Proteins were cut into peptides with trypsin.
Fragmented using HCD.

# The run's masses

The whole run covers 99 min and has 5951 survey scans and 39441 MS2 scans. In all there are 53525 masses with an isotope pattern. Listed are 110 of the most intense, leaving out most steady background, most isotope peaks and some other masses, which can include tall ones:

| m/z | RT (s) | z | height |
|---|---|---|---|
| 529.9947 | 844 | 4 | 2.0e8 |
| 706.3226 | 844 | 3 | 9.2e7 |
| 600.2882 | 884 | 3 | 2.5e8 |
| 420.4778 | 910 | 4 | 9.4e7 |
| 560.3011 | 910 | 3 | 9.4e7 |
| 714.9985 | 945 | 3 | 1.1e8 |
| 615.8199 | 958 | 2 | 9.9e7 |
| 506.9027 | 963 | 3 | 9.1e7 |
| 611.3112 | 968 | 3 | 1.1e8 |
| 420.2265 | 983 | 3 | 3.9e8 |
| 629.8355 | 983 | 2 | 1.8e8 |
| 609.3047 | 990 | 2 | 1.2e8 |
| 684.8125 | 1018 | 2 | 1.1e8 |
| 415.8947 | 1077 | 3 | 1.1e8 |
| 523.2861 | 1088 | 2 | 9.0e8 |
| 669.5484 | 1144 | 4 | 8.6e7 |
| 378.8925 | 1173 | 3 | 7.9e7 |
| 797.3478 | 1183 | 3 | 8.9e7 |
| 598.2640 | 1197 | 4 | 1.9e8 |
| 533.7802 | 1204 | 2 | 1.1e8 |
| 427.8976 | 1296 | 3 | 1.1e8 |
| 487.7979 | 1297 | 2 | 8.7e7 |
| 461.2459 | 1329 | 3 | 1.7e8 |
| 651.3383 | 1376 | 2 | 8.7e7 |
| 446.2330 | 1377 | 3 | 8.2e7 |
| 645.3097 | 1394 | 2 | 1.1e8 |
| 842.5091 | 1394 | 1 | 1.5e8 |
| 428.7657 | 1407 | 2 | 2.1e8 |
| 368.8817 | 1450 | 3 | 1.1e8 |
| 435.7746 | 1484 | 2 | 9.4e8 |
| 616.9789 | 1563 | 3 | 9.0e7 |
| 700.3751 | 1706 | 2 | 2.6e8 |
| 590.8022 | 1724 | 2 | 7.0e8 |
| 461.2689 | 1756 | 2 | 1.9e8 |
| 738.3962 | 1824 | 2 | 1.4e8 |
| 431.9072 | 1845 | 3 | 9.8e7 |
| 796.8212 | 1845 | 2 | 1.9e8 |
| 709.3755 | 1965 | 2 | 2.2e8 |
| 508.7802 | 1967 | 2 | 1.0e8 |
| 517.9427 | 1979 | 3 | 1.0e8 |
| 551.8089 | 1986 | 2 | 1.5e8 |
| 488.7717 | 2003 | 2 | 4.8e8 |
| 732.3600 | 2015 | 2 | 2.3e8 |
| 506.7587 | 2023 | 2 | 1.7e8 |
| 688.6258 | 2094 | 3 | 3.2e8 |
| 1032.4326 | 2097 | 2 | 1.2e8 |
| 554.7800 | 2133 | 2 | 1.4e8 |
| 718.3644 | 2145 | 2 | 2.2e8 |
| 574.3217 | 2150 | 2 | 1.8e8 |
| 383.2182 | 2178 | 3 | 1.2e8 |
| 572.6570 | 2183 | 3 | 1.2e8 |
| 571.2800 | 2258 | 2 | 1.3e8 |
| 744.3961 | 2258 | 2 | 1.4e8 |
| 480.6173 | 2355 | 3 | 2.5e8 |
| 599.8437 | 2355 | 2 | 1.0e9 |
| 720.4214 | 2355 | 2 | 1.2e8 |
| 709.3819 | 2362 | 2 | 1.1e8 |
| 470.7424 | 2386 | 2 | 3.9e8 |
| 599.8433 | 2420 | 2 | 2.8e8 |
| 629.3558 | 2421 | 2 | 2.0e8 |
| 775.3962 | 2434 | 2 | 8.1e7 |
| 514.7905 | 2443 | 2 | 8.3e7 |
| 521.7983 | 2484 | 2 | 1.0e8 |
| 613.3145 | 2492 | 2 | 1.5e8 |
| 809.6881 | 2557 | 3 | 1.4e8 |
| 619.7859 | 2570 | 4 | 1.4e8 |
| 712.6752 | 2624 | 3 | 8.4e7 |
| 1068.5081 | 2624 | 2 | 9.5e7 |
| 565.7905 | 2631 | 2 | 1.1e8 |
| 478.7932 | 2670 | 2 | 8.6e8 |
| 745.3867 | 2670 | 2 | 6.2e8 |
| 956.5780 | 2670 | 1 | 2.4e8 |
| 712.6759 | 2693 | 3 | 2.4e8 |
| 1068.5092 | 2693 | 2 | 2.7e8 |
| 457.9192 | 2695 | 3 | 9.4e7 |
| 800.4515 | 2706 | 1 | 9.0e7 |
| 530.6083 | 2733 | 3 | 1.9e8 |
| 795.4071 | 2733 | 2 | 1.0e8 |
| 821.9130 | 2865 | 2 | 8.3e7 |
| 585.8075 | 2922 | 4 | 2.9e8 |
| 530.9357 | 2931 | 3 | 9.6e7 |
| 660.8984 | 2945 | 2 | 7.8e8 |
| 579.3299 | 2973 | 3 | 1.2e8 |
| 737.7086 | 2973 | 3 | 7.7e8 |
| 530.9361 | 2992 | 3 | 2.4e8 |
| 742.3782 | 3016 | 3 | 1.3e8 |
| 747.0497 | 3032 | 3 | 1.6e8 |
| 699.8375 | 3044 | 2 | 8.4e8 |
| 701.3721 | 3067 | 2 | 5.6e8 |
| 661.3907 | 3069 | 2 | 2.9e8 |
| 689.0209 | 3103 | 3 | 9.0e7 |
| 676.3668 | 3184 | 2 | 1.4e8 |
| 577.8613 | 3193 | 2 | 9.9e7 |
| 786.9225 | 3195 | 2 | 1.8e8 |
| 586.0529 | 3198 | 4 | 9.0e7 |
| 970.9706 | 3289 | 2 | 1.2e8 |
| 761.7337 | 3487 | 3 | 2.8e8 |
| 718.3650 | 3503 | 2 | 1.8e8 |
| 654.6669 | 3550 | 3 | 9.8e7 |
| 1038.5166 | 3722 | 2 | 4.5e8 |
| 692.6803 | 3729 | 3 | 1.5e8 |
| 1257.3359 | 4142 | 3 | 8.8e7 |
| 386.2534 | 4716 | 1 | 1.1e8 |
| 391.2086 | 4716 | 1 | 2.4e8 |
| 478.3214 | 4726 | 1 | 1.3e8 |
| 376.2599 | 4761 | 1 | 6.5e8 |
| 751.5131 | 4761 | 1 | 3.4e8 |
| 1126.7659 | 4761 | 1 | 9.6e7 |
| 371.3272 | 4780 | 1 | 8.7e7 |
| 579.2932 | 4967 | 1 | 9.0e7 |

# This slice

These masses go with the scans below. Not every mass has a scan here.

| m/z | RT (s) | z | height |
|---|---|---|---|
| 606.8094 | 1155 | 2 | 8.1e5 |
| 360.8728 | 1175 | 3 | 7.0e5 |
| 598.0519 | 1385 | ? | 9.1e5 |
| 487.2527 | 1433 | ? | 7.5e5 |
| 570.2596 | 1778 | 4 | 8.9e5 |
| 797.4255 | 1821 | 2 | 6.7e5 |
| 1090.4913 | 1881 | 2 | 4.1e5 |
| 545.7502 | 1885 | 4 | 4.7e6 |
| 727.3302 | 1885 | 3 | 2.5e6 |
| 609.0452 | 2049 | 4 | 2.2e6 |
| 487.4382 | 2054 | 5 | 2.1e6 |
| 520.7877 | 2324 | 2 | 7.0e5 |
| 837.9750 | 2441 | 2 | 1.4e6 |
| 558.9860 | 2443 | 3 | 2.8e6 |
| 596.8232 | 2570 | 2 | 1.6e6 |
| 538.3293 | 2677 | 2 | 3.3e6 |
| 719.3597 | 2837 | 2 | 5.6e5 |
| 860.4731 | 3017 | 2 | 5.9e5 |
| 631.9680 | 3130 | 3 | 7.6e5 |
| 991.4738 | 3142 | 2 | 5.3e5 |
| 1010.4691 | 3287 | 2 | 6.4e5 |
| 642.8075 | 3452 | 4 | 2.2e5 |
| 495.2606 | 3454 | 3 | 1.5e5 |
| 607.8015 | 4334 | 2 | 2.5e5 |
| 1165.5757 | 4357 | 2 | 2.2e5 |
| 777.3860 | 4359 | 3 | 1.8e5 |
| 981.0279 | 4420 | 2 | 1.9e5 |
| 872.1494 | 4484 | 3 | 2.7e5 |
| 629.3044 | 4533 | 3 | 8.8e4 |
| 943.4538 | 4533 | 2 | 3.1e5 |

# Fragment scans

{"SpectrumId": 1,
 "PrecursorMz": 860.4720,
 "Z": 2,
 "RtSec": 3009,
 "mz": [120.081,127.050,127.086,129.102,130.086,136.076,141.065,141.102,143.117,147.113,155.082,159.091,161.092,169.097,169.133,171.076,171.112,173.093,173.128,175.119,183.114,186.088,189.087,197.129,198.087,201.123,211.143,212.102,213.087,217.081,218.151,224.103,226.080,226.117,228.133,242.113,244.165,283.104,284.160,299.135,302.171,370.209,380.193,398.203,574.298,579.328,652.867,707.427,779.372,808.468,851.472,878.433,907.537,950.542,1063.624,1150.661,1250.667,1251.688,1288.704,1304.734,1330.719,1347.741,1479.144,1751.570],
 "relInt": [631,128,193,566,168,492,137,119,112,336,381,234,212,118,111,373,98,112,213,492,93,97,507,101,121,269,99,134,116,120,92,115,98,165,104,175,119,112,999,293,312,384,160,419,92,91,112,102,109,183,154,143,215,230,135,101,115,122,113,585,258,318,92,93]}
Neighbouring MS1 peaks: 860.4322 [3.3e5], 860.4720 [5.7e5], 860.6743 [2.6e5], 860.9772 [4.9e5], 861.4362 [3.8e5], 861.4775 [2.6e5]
Peptide call: no confident match

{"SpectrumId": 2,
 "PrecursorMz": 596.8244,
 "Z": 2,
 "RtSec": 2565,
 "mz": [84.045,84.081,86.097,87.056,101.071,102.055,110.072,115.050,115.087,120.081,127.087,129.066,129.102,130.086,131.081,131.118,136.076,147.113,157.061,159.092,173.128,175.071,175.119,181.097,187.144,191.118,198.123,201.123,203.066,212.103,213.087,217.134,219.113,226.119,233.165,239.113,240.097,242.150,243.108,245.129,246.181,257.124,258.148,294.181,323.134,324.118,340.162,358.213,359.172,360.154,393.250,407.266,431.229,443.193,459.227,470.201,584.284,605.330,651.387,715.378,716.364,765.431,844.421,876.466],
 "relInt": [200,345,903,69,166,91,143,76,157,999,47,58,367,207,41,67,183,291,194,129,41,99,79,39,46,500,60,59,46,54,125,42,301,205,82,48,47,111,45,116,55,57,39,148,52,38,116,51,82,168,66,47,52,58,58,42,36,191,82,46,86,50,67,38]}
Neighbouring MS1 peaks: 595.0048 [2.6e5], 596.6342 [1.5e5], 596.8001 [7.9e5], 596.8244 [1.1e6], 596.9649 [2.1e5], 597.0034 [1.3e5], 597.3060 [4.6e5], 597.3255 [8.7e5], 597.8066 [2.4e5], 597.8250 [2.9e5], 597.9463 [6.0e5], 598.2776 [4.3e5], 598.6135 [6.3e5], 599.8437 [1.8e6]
Peptide call: AFLQQPDFVK (almost certain)
Explained peaks: 84.05 = Imm-Q-17, 84.08 = Imm-K-17, 86.10 = Imm-L/I, 101.07 = Imm-Q, 120.08 = Imm-F, 129.10 = y1-18, 130.09 = y1-17, 147.11 = y1, 191.12 = a2, 198.12 = QP-28 internal, 213.09 = PD internal, 219.11 = b2, 226.12 = QP internal, 242.15 = LQ internal, 246.18 = y2, 257.12 = QQ internal, 360.15 = PDF internal, 393.25 = y3, 431.23 = y7^2+, 459.23 = PDFV internal, 605.33 = y5, 715.38 = y6-18, 716.36 = y6-17, 844.42 = y7-17

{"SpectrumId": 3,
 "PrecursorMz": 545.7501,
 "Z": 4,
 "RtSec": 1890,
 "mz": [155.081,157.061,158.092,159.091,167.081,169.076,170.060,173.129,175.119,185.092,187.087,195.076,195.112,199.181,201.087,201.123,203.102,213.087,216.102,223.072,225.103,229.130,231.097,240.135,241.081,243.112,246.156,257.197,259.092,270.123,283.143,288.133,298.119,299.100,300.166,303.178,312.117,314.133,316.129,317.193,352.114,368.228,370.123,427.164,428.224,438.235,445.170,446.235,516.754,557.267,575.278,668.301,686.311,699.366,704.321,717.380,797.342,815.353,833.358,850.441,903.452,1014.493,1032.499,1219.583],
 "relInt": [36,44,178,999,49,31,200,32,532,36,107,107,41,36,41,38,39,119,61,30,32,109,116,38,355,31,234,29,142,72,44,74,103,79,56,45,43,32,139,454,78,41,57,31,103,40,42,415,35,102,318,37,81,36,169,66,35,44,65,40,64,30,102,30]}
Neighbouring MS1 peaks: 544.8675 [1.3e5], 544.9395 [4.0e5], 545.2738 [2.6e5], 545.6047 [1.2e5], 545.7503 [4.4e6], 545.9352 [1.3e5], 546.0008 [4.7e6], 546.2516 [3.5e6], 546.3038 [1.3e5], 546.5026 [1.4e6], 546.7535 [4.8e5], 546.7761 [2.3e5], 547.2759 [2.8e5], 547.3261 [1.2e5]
Peptide call: KKETTEWEWEEEEEAAR (almost certain)
Explained peaks: 158.09 = y1-17, 159.09 = Imm-W, 175.12 = y1, 185.09 = TT-18 internal, 201.09 = EA internal, 203.10 = TT internal, 213.09 = ET-18 internal, 229.13 = y2-17, 231.10 = ET internal, 241.08 = EE-18 internal, 246.16 = y2, 257.20 = b2, 259.09 = EE internal, 288.13 = EW-28 internal, 298.12 = EW-18 internal, 300.17 = y3-17, 316.13 = EW internal, 317.19 = y3, 368.23 = b3-18, 427.16 = EWE-18 internal, 428.22 = y4-18, 445.17 = EWE internal, 446.24 = y4, 516.75 = b8^2+, 557.27 = y5-18, 575.28 = y5, 686.31 = y6-18, 699.37 = b6-18, 704.32 = y6, 717.38 = b6, 815.35 = y7-18, 833.36 = y7, 903.45 = b7, 1014.49 = b8-18, 1032.50 = b8

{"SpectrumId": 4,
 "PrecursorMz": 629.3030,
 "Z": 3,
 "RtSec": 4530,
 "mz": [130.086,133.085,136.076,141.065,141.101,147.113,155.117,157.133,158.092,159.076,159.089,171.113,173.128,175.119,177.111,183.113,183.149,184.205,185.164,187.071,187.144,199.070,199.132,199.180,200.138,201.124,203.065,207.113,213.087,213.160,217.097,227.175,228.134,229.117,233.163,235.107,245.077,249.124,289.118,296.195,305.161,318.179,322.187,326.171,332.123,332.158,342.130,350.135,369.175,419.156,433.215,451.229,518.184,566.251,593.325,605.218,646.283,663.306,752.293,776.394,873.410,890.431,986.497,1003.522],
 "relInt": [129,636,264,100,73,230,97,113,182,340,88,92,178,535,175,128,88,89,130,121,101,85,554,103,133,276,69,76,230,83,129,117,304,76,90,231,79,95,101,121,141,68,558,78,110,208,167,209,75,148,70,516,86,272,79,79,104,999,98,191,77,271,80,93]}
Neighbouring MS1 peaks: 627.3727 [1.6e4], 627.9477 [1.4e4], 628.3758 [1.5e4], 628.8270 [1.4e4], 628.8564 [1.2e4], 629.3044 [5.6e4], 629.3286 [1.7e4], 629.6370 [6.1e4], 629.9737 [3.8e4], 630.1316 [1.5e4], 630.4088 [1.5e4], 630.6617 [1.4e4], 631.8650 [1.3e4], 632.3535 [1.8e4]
Peptide call: N[Deamidated]AFSDFSLLNLPDEFR (almost certain)
Explained peaks: 158.09 = y1-17, 159.08 = a2, 173.13 = SL-28 internal, 175.12 = y1, 183.11 = SL-18 internal, 187.07 = b2, 199.18 = LL-28 internal, 200.14 = LN-28 internal, 201.12 = SL internal, 203.07 = SD internal, 207.11 = FS-28 internal, 213.09 = PD internal, 217.10 = FS-18 internal, 227.18 = LL internal, 228.13 = LN internal, 235.11 = FS internal, 245.08 = DE internal, 305.16 = y2-17, 322.19 = y2, 326.17 = LPD internal, 332.12 = FSD-18 internal, 332.16 = y5^2+, 342.13 = PDE internal, 350.14 = FSD internal, 433.22 = y3-18, 451.23 = y3, 518.18 = b5-18, 566.25 = y4, 593.33 = y10-18^2+, 646.28 = y5-17, 663.31 = y5, 752.29 = b7-18, 776.39 = y6, 873.41 = y7-17, 890.43 = y7, 986.50 = y8-17, 1003.52 = y8

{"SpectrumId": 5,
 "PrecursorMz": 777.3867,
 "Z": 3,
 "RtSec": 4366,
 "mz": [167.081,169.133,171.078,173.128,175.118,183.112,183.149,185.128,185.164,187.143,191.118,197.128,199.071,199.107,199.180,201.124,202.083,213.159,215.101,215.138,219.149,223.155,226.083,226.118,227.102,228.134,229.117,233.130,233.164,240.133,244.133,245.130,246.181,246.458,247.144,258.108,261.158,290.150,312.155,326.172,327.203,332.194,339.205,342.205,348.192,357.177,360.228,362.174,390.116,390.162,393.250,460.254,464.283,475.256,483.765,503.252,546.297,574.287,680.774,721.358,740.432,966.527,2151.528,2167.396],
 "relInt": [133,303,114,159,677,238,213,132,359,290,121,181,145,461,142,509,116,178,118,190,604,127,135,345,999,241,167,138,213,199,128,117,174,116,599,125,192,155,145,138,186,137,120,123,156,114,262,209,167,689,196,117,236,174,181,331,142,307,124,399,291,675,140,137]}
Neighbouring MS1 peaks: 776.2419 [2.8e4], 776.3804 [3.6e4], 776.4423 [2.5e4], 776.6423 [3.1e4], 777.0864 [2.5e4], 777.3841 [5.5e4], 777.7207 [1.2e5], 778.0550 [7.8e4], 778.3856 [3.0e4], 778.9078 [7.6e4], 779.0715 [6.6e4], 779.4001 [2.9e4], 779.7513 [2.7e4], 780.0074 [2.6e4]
Peptide call: VFIMDNC[Carbamidomethyl]EELIPEYLAFVK (highly likely)
Explained peaks: 197.13 = y3^2+, 219.15 = a2, 246.18 = y2, 247.14 = b2, 332.19 = LAF internal, 348.19 = YLA internal, 360.23 = b3, 390.16 = PEY internal, 393.25 = y3, 464.28 = y4, 475.26 = y8-17^2+, 483.77 = y8^2+, 503.25 = IPEY internal, 574.29 = PEYLA internal, 721.36 = PEYLAF internal, 740.43 = y6, 966.53 = y8

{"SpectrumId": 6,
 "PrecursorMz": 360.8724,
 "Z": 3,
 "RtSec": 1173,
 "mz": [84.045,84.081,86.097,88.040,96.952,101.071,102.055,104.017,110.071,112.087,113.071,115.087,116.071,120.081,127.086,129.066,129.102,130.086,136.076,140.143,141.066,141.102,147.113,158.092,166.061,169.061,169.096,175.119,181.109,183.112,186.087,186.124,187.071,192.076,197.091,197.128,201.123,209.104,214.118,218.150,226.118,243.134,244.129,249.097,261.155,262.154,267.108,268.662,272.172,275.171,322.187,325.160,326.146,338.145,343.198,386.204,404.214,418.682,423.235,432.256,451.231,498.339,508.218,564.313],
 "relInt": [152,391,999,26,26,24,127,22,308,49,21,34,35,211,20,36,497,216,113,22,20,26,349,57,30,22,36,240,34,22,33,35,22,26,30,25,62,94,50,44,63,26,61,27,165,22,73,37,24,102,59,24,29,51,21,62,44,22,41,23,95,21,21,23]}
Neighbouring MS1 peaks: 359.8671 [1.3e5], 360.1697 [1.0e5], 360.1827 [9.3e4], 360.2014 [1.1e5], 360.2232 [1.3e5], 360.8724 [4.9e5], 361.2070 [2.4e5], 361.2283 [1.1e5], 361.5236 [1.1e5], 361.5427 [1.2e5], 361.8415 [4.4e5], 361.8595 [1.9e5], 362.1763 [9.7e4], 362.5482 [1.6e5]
Peptide call: LAHEILEGAK (almost certain)
Explained peaks: 84.05 = Imm-E-18, 84.08 = Imm-K-17, 86.10 = Imm-L/I, 101.07 = GA-28 internal, 102.06 = Imm-E, 110.07 = Imm-H, 129.07 = GA internal, 129.10 = y1-18, 130.09 = y1-17, 147.11 = y1, 169.06 = EG-18 internal, 181.11 = AH-28 internal, 187.07 = EG internal, 201.12 = y2-17, 209.10 = AH internal, 218.15 = y2, 226.12 = b4^2+, 243.13 = EI internal, 249.10 = HE-18 internal, 267.11 = HE internal, 275.17 = y3, 322.19 = b3, 338.15 = AHE internal, 386.20 = y4-18, 404.21 = y4, 423.24 = a4, 451.23 = b4, 564.31 = b5

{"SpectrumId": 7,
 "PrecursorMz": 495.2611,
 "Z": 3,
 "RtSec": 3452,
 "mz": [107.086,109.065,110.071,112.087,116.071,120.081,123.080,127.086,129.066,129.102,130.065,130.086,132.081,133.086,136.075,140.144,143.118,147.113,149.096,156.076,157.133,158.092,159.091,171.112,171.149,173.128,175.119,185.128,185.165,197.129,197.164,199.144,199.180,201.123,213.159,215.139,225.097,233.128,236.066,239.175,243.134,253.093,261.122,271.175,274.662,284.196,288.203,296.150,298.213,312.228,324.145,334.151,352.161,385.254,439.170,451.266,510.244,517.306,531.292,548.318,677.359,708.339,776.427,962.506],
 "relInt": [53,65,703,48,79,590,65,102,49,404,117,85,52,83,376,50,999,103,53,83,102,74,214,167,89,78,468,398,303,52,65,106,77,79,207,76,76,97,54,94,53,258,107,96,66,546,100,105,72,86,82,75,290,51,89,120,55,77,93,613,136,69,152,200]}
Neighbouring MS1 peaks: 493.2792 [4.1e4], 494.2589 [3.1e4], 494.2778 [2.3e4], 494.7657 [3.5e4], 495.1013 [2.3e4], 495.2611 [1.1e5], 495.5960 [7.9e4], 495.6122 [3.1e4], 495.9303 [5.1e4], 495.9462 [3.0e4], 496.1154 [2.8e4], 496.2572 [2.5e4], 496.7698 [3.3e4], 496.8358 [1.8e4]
Peptide call: GLVDHWVEPYLR (almost certain)
Explained peaks: 110.07 = Imm-H, 112.09 = Imm-R-17, 136.08 = Imm-Y, 143.12 = a2, 158.09 = y1-17, 159.09 = Imm-W, 171.11 = b2, 175.12 = y1, 185.17 = LV-28 internal, 213.16 = LV internal, 225.10 = DH-28 internal, 233.13 = PY-28 internal, 253.09 = DH internal, 261.12 = PY internal, 271.18 = y2-17, 274.66 = y4^2+, 288.20 = y2, 296.15 = HW-28 internal, 324.15 = HW internal, 352.16 = VDH internal, 439.17 = DHW internal, 451.27 = y3, 531.29 = y4-17, 548.32 = y4, 677.36 = y5, 708.34 = b6, 776.43 = y6, 962.51 = y7

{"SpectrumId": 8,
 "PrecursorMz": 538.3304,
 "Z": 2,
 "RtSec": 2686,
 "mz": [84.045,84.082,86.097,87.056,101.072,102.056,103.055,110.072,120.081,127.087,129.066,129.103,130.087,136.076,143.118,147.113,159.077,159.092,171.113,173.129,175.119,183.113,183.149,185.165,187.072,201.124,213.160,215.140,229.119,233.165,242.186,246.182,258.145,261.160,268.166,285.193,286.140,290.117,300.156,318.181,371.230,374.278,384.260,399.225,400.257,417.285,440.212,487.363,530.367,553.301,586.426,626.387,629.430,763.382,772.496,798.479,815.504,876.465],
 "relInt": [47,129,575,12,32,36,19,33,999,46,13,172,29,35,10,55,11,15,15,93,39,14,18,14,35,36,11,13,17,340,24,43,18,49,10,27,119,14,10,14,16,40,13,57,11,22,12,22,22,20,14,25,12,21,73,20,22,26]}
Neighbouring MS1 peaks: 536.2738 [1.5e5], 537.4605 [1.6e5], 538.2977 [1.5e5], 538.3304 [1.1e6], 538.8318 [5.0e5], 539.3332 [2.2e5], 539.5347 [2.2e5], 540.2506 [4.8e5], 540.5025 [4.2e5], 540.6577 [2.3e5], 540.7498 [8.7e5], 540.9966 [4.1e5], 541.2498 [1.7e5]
Peptide call: FLGEVLK[Carbamyl]VK (more likely than not)
Explained peaks: 84.05 = Imm-E-18, 84.08 = Imm-K-17, 86.10 = Imm-L/I, 102.06 = Imm-E, 120.08 = Imm-F, 129.10 = y1-18, 130.09 = y1-17, 143.12 = LG-28 internal, 147.11 = y1, 159.08 = GE-28 internal, 171.11 = LG internal, 185.17 = VL-28 internal, 187.07 = GE internal, 201.12 = EV-28 internal, 213.16 = VL internal, 229.12 = EV internal, 233.17 = a2, 246.18 = y2, 261.16 = b2, 285.19 = LK[Carbamyl] internal, 286.14 = GEV internal, 300.16 = LGE internal, 318.18 = b3, 371.23 = y6-17^2+, 384.26 = VLK[Carbamyl] internal, 399.23 = LGEV internal, 400.26 = y3-17, 417.29 = y3, 530.37 = y4, 629.43 = y5, 798.48 = y7-17, 815.50 = y7

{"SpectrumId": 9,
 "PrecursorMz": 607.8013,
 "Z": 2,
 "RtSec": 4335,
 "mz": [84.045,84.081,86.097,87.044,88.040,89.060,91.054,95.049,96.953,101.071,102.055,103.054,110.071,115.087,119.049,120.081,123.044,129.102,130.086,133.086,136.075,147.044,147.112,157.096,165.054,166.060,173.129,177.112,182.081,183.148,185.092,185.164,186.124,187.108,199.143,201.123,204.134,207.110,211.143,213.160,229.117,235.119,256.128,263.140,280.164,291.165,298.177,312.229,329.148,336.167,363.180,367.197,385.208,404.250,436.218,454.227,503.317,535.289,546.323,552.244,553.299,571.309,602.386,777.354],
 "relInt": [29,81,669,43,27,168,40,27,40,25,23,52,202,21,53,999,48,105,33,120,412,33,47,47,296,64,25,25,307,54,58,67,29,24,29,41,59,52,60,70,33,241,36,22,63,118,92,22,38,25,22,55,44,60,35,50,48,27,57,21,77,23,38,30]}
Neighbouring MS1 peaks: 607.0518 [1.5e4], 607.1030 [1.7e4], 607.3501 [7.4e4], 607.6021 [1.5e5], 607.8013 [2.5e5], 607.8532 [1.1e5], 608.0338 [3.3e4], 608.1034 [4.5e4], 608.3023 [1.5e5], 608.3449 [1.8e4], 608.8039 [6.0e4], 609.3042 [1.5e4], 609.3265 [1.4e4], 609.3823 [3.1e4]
Peptide call: SPLSSVLDSFY (almost certain)
Explained peaks: 86.10 = Imm-L/I, 88.04 = Imm-D, 120.08 = Imm-F, 136.08 = Imm-Y, 157.10 = a2, 173.13 = LS-28 internal, 182.08 = y1, 183.15 = PL-28 internal, 185.09 = b2, 185.16 = VL-28 internal, 187.11 = SV internal, 201.12 = LS internal, 211.14 = PL internal, 213.16 = VL internal, 229.12 = LD internal, 280.16 = b3-18, 298.18 = b3, 329.15 = y2, 367.20 = b4-18, 385.21 = b4, 454.23 = b5-18, 553.30 = b6-18, 571.31 = b6

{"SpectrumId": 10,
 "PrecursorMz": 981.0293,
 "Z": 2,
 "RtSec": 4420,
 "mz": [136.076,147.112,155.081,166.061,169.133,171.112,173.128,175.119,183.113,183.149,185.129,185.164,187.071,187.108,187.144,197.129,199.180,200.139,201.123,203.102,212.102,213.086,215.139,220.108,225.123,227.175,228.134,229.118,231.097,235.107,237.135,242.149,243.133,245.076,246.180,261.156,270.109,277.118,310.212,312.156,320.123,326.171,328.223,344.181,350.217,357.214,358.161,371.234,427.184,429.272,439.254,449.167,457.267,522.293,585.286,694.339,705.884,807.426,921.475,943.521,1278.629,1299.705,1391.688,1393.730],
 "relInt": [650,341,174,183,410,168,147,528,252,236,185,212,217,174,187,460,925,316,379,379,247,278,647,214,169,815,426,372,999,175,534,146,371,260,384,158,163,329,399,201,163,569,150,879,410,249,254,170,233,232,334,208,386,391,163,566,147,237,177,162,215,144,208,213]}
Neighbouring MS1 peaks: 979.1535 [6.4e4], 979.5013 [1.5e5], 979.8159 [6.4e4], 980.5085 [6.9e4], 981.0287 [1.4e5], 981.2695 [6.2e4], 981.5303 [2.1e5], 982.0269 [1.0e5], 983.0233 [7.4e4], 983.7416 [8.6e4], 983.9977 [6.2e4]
Peptide call: ILTELLDELNIGDFEVK (almost certain)
Explained peaks: 147.11 = y1, 199.18 = a2, 227.18 = b2, 246.18 = y2, 310.21 = b3-18, 320.12 = GDF internal, 326.17 = LTE-18 internal, 328.22 = b3, 344.18 = LTE internal, 357.21 = y3-18, 358.16 = LDE internal, 429.27 = a4, 439.25 = b4-18, 449.17 = GDFE internal, 457.27 = b4, 522.29 = y4, 694.34 = y6, 807.43 = y7, 921.48 = y8, 1278.63 = y11, 1391.69 = y12

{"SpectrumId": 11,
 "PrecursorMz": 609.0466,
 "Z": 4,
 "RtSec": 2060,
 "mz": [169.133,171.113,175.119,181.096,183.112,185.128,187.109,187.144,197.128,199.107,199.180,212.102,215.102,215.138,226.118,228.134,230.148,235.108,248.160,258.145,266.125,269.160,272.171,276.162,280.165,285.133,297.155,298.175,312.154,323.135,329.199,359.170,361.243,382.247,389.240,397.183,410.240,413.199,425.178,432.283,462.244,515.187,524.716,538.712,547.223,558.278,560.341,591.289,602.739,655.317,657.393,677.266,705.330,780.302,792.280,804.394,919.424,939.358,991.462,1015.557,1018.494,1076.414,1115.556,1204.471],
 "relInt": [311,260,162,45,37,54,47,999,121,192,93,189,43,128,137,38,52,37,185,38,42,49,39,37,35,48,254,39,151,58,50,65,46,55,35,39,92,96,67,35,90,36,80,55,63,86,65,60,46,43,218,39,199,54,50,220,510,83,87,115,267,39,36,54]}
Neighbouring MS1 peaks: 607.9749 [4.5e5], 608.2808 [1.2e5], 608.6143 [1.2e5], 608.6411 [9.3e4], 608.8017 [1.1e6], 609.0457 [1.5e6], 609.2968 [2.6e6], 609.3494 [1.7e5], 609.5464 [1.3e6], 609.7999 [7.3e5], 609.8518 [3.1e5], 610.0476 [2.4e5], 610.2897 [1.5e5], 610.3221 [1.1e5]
Peptide call: TLDTAHHDDFHQPNFPGAAITK (highly likely)
Explained peaks: 187.14 = a2, 197.13 = b2-18, 215.14 = b2, 226.12 = PGA internal, 230.15 = y2-18, 248.16 = y2, 297.16 = PGAA internal, 312.15 = b3-18, 329.20 = y7^2+, 359.17 = PNF internal, 361.24 = y3, 410.24 = PGAAI internal, 413.20 = b4-18, 425.18 = DTAH internal, 432.28 = y4, 515.19 = HDDF internal, 560.34 = y6, 657.39 = y7, 1015.56 = y10
Probable second peptide in the scan: TPVDVNEWTR/2 at m/z 608.80, with 175.12 = y1, 199.11 = b2, 298.18 = b3, 462.24 = y3, 591.29 = y4, 705.33 = y5, 804.39 = y6, 919.42 = y7, 1018.49 = y8

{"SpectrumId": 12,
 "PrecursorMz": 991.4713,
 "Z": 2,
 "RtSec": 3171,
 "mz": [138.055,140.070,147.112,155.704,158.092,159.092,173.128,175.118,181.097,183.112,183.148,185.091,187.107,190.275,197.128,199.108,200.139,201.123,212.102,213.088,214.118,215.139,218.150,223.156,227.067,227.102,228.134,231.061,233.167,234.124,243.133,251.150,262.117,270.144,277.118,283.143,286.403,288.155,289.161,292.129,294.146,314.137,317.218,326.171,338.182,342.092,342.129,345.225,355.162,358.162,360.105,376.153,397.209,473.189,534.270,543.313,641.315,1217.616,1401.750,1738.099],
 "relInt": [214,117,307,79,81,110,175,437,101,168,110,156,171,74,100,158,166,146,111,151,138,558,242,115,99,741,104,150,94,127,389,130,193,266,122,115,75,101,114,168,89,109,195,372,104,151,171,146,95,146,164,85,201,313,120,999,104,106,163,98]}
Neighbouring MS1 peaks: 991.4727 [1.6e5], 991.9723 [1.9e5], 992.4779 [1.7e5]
Peptide call: LEDDVNFYQTVDPEVAK (highly likely)
Explained peaks: 147.11 = y1, 200.14 = y2-18, 201.12 = y2-17, 215.14 = a2, 218.15 = y2, 243.13 = b2, 317.22 = y3, 326.17 = PEV internal, 342.09 = EDD-18 internal, 342.13 = DPE internal, 358.16 = b3, 360.11 = EDD internal, 397.21 = PEVA internal, 473.19 = b4, 543.31 = y5, 641.32 = y6-17

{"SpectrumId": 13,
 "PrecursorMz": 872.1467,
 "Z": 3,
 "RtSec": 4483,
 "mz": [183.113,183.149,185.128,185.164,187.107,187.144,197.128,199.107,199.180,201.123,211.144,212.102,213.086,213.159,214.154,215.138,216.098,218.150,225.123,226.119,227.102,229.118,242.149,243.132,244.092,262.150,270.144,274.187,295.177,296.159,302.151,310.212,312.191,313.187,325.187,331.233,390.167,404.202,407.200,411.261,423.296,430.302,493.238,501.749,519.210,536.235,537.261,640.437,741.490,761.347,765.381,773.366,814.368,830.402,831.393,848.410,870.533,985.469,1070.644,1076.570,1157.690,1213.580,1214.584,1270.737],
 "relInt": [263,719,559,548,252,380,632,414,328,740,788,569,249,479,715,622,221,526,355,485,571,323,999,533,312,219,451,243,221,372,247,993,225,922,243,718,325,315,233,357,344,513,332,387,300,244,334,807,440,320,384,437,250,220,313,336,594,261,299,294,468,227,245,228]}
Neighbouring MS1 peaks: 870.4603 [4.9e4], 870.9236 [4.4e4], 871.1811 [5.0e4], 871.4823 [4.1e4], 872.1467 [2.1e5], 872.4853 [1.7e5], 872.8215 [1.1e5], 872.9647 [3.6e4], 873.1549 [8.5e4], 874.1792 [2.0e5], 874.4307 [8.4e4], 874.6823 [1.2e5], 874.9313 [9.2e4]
Peptide call: no peptide assigned

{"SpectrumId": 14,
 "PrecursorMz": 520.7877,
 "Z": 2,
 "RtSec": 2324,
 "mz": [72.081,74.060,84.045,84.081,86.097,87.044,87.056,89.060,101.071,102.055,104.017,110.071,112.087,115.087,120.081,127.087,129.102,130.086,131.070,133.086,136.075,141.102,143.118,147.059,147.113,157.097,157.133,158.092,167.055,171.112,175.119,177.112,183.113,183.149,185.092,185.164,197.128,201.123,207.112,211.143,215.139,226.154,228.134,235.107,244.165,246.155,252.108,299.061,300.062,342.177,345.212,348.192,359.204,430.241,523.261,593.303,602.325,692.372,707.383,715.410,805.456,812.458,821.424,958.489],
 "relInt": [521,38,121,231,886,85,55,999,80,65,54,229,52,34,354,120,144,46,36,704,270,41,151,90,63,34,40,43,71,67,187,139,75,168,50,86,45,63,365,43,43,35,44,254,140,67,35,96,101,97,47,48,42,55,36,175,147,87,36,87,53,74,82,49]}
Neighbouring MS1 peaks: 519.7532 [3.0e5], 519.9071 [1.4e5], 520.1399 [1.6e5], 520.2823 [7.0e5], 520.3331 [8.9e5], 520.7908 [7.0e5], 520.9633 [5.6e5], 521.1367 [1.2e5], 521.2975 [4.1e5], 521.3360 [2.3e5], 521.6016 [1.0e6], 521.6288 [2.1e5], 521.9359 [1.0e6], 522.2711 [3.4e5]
Peptide call: LDPLNLEAR (highly likely); SFLVYAPSR at M+1 (less likely)
Different peptides fit this precursor.
Explained peaks, assuming the first: 84.05 = Imm-E-18, 86.10 = Imm-L/I, 87.06 = Imm-N, 102.06 = Imm-E, 112.09 = Imm-R-17, 158.09 = y1-17, 175.12 = y1, 201.12 = a2, 246.16 = y2, 602.33 = y5, 715.41 = y6, 812.46 = y7

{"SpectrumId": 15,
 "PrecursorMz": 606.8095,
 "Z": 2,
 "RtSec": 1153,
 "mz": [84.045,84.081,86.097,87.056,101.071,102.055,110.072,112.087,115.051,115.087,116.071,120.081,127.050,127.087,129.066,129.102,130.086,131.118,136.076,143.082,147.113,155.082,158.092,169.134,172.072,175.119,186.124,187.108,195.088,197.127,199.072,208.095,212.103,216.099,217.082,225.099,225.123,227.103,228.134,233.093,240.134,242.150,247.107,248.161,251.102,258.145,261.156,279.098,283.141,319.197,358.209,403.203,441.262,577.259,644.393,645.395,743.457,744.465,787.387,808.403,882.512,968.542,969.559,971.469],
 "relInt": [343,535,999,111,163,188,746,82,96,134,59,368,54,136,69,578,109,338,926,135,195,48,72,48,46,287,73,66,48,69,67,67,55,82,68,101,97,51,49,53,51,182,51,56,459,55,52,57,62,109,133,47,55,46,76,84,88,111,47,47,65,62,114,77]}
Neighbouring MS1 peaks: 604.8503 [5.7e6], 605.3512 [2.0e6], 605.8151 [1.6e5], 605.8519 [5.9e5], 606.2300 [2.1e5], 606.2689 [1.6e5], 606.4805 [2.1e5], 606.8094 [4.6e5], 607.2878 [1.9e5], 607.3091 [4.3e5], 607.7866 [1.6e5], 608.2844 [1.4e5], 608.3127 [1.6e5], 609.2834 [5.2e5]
Peptide call: LQYSDTSVATK (more likely than not)
Explained peaks: 84.05 = Imm-Q-17, 84.08 = Imm-K-17, 86.10 = Imm-L/I, 101.07 = Imm-Q, 129.10 = y1-18, 130.09 = y1-17, 136.08 = Imm-Y, 147.11 = y1, 225.12 = b2-17, 240.13 = SVA-18 internal, 242.15 = b2, 248.16 = y2, 258.15 = SVA internal, 319.20 = y3, 808.40 = y8, 971.47 = y9

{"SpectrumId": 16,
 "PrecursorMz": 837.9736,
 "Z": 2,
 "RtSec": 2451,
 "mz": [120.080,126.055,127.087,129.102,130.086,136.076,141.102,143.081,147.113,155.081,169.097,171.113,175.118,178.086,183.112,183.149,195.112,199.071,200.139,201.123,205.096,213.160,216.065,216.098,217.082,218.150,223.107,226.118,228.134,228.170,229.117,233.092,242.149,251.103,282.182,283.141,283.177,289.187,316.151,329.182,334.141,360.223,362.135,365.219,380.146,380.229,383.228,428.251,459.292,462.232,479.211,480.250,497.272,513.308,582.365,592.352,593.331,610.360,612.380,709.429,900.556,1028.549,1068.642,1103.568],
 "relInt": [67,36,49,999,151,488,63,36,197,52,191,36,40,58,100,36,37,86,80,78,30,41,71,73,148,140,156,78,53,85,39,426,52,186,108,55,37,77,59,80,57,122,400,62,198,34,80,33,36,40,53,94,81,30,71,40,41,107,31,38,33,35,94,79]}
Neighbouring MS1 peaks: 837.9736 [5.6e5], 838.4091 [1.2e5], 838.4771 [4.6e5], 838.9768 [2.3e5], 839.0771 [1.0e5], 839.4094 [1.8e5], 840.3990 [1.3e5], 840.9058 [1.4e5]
Peptide call: YSEVKPALTNLVAAAK (almost certain)
Explained peaks: 129.10 = y1-18, 130.09 = y1-17, 136.08 = Imm-Y, 141.10 = PA-28 internal, 143.08 = AA internal, 147.11 = y1, 169.10 = PA internal, 171.11 = VA internal, 199.07 = SE-18 internal, 200.14 = y2-18, 201.12 = y2-17, 213.16 = LV internal, 216.10 = TN internal, 217.08 = SE internal, 218.15 = y2, 223.11 = a2, 228.13 = NL internal, 228.17 = VK internal, 229.12 = EV internal, 233.09 = b2-18, 242.15 = VAA internal, 251.10 = b2, 282.18 = PAL internal, 289.19 = y3, 316.15 = SEV internal, 329.18 = LTN internal, 360.22 = y4, 362.14 = b3-18, 380.15 = b3, 383.23 = PALT internal, 428.25 = TNLV internal, 459.29 = y5, 479.21 = b4, 497.27 = PALTN internal, 900.56 = y9, 1068.64 = y11, 1103.57 = b10

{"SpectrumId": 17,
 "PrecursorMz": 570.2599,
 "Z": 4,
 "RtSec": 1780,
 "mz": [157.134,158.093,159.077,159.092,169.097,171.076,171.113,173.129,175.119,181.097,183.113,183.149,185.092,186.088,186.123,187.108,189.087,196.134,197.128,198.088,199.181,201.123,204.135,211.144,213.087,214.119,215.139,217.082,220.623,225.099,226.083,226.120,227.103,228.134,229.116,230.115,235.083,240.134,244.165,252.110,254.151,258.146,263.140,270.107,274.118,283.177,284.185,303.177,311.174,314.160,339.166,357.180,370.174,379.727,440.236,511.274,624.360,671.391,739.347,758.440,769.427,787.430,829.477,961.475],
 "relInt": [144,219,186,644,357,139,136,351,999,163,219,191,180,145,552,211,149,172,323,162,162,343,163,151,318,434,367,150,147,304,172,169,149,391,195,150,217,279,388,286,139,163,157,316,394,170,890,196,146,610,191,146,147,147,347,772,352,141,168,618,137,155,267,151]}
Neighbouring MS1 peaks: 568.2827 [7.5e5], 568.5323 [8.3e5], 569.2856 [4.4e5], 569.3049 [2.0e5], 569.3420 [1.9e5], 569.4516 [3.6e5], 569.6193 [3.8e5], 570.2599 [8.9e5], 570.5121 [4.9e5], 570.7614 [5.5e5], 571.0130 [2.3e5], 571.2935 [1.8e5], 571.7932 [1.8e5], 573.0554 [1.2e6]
Peptide call: GPDWSGLHSHQDC[Propionamide]YLAHQR (about even)
Explained peaks: 158.09 = y1-17, 159.09 = Imm-W, 175.12 = y1, 220.62 = y3^2+, 240.13 = SGL-18 internal, 258.15 = SGL internal, 263.14 = y6^3+, 270.11 = b3, 303.18 = y2, 440.24 = y3, 511.27 = y4, 624.36 = y5, 787.43 = y6, 961.48 = y7

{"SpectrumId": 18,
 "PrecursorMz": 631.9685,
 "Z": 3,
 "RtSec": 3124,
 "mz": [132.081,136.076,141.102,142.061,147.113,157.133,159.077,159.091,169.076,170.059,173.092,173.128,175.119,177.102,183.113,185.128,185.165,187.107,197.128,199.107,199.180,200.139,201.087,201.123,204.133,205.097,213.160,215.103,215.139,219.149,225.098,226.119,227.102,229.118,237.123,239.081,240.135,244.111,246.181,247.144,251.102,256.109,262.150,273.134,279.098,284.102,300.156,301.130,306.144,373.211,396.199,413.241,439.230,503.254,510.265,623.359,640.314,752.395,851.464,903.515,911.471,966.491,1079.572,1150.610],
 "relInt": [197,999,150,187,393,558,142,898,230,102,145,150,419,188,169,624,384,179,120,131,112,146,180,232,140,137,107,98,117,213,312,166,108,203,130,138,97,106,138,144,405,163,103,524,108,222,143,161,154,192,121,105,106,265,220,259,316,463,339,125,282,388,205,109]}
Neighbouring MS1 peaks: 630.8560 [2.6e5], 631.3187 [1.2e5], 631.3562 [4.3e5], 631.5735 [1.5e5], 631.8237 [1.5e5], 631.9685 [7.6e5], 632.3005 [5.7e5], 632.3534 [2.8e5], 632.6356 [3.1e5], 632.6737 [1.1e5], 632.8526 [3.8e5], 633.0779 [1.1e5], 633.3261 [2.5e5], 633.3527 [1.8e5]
Peptide call: NWDYTGFVSAIHNGQGK (highly likely)
Explained peaks: 136.08 = Imm-Y, 147.11 = y1, 159.09 = Imm-W, 187.11 = y2-17, 204.13 = y2, 273.13 = a2, 284.10 = b2-17, 301.13 = b2, 306.14 = TGF internal, 503.25 = y5, 640.31 = y6, 911.47 = y9
Probable second peptide in the scan: LALDVEIATYR/2 at m/z 632.35, with 175.12 = y1, 185.13 = b2, 413.24 = b4, 439.23 = y3, 510.27 = y4, 752.40 = y6, 851.46 = y7, 966.49 = y8, 1079.57 = y9, 1150.61 = y10

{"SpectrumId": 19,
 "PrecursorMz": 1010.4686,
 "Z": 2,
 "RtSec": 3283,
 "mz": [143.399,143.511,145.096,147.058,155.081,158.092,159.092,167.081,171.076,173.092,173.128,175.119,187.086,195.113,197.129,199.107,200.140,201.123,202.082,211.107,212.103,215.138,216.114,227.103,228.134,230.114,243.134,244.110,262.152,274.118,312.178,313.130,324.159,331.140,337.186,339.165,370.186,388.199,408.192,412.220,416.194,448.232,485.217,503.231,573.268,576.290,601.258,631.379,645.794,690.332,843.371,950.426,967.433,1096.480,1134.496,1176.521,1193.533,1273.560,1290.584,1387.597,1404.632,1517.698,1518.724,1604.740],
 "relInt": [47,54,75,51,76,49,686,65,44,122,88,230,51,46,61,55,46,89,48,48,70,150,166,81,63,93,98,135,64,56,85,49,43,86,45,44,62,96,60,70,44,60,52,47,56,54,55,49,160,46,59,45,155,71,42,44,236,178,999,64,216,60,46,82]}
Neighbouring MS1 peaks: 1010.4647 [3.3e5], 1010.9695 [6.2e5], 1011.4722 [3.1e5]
Peptide call: TAGWSLNPPENYNQWSR (almost certain)
Explained peaks: 145.10 = a2, 155.08 = b2-18, 158.09 = y1-17, 159.09 = Imm-W, 173.09 = b2, 173.13 = SL-28 internal, 175.12 = y1, 195.11 = PP internal, 199.11 = PE-28 internal, 200.14 = LN-28 internal, 201.12 = SL internal, 212.10 = b3-18, 216.11 = GW-28 internal, 227.10 = PE internal, 228.13 = LN internal, 230.11 = b3, 244.11 = GW internal, 262.15 = y2, 274.12 = WS internal, 313.13 = GWS-18 internal, 331.14 = GWS internal, 388.20 = a4, 412.22 = SLNP internal, 416.19 = b4, 448.23 = y3, 485.22 = b5-18, 503.23 = b5, 576.29 = y4, 601.26 = PPENY internal, 645.79 = y10^2+, 690.33 = y5, 967.43 = y7, 1096.48 = y8, 1176.52 = y9-17, 1193.53 = y9, 1273.56 = y10-17, 1290.58 = y10, 1387.60 = y11-17, 1404.63 = y11, 1517.70 = y12, 1604.74 = y13

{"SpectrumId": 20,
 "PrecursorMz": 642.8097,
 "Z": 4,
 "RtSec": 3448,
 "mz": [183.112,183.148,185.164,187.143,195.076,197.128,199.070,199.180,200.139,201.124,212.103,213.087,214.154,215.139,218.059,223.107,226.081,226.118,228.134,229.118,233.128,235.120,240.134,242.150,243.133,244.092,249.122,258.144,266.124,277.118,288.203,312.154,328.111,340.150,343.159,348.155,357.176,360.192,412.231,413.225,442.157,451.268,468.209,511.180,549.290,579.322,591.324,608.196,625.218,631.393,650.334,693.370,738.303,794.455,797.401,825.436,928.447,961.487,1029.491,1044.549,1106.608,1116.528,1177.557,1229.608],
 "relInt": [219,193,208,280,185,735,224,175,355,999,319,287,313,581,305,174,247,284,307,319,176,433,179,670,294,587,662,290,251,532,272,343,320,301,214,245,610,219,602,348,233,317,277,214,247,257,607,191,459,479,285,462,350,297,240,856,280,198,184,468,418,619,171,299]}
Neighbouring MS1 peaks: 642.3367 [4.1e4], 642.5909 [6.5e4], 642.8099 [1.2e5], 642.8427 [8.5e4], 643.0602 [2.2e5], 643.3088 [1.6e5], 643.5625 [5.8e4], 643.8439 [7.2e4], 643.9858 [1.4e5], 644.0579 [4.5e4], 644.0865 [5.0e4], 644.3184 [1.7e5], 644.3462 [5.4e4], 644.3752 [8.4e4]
Peptide call: NPDDGGSIVQDLQISTMFTHHQK (highly likely)
Explained peaks: 195.08 = b2-17, 212.10 = b2, 258.14 = y2-17, 328.11 = PDD internal, 343.16 = VQD internal, 357.18 = QDL internal, 412.23 = y3, 442.16 = b4, 549.29 = y4, 625.22 = b7-18, 650.33 = y5, 738.30 = b8-18, 797.40 = y6, 928.45 = y7, 1029.49 = y8, 1116.53 = y9, 1229.61 = y10

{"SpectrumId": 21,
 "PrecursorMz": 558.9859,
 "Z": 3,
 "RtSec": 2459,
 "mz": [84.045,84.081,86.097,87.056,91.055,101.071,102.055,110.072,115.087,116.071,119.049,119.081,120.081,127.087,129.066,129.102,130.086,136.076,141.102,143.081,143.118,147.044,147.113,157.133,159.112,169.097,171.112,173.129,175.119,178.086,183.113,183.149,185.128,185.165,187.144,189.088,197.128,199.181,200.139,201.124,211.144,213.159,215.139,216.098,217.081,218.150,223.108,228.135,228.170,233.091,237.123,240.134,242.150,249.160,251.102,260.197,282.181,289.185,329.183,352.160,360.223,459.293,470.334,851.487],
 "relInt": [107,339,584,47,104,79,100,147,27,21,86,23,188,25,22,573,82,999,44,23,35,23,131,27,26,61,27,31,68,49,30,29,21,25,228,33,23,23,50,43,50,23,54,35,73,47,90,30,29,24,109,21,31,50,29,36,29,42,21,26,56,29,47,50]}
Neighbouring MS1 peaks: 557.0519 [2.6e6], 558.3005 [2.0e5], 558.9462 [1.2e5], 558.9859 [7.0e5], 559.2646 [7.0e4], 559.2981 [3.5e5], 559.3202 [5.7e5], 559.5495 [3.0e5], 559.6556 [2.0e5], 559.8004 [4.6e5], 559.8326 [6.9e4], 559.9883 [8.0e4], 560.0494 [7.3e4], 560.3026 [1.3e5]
The same neutral mass as scan 16, at another charge and at about the same time. Shared peaks include that scan's b2, y1, y2, y3, y4 and y5.
Peptide call: YSEVKPALTNLVAAAK (highly likely)
Explained peaks: 84.05 = Imm-E-18, 84.08 = Imm-K-17, 86.10 = Imm-L/I, 87.06 = Imm-N, 102.06 = Imm-E, 129.10 = y1-18, 130.09 = y1-17, 136.08 = Imm-Y, 147.11 = y1, 200.14 = y2-18, 201.12 = y2-17, 218.15 = y2, 223.11 = a2, 233.09 = b2-18, 242.15 = VAA internal, 251.10 = b2, 282.18 = PAL internal, 289.19 = y3, 329.18 = LTN internal, 360.22 = y4, 459.29 = y5

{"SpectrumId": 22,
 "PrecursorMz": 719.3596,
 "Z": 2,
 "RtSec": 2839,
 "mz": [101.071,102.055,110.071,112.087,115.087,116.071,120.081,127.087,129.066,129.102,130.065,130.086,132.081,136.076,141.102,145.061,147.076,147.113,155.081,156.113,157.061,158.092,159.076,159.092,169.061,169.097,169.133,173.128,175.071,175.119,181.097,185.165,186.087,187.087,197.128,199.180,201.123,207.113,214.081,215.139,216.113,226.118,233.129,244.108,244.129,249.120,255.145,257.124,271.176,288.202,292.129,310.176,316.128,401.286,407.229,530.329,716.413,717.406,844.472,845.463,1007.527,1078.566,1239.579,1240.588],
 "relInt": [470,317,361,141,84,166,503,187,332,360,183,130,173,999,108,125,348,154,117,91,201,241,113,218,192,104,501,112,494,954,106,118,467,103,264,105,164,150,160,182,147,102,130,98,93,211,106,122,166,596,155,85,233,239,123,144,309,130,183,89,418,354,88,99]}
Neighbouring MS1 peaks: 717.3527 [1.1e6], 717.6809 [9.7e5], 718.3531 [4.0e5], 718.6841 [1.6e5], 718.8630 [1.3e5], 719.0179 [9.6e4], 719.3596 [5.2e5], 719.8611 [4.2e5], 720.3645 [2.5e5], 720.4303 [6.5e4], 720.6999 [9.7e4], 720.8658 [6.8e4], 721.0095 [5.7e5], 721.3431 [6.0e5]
Peptide call: SSGQAYQWEILR (almost certain)
Explained peaks: 101.07 = Imm-Q, 102.06 = Imm-E, 112.09 = Imm-R-17, 136.08 = Imm-Y, 145.06 = SG internal, 147.08 = a2, 157.06 = b2-18, 158.09 = y1-17, 159.09 = Imm-W, 175.07 = b2, 175.12 = y1, 186.09 = GQ internal, 214.08 = b3-18, 257.12 = GQA internal, 271.18 = y2-17, 288.20 = y2, 292.13 = YQ internal, 316.13 = WE internal, 401.29 = y3, 530.33 = y4, 716.41 = y5, 844.47 = y6, 1007.53 = y7, 1078.57 = y8

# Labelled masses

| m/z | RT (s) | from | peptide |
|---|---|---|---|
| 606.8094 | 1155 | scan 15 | LQYSDTSVATK (uncertain) |
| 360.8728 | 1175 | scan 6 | LAHEILEGAK |
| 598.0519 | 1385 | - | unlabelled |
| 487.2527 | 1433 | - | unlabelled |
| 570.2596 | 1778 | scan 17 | GPDWSGLHSHQDC[Propionamide]YLAHQR (only a guess) |
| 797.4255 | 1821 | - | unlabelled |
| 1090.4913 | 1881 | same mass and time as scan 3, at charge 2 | KKETTEWEWEEEEEAAR |
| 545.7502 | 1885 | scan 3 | KKETTEWEWEEEEEAAR |
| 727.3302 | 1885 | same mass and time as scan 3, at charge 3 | KKETTEWEWEEEEEAAR |
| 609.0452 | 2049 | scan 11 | TLDTAHHDDFHQPNFPGAAITK |
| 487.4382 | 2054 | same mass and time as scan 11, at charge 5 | TLDTAHHDDFHQPNFPGAAITK |
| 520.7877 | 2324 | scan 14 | LDPLNLEAR |
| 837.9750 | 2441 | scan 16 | YSEVKPALTNLVAAAK |
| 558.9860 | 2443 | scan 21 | YSEVKPALTNLVAAAK |
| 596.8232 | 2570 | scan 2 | AFLQQPDFVK |
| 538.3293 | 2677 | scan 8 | FLGEVLK[Carbamyl]VK (uncertain) |
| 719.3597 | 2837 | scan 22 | SSGQAYQWEILR |
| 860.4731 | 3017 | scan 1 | unlabelled |
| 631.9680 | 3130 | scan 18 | NWDYTGFVSAIHNGQGK |
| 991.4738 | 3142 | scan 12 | LEDDVNFYQTVDPEVAK |
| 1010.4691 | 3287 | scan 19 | TAGWSLNPPENYNQWSR |
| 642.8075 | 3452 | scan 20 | NPDDGGSIVQDLQISTMFTHHQK |
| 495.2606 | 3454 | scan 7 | GLVDHWVEPYLR |
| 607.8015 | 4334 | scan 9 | SPLSSVLDSFY |
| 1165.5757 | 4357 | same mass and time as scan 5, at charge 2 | VFIMDNC[Carbamidomethyl]EELIPEYLAFVK |
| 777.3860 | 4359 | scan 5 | VFIMDNC[Carbamidomethyl]EELIPEYLAFVK |
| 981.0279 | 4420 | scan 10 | ILTELLDELNIGDFEVK |
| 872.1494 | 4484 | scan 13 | unlabelled |
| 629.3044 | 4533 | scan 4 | N[Deamidated]AFSDFSLLNLPDEFR |
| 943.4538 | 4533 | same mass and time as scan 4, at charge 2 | N[Deamidated]AFSDFSLLNLPDEFR |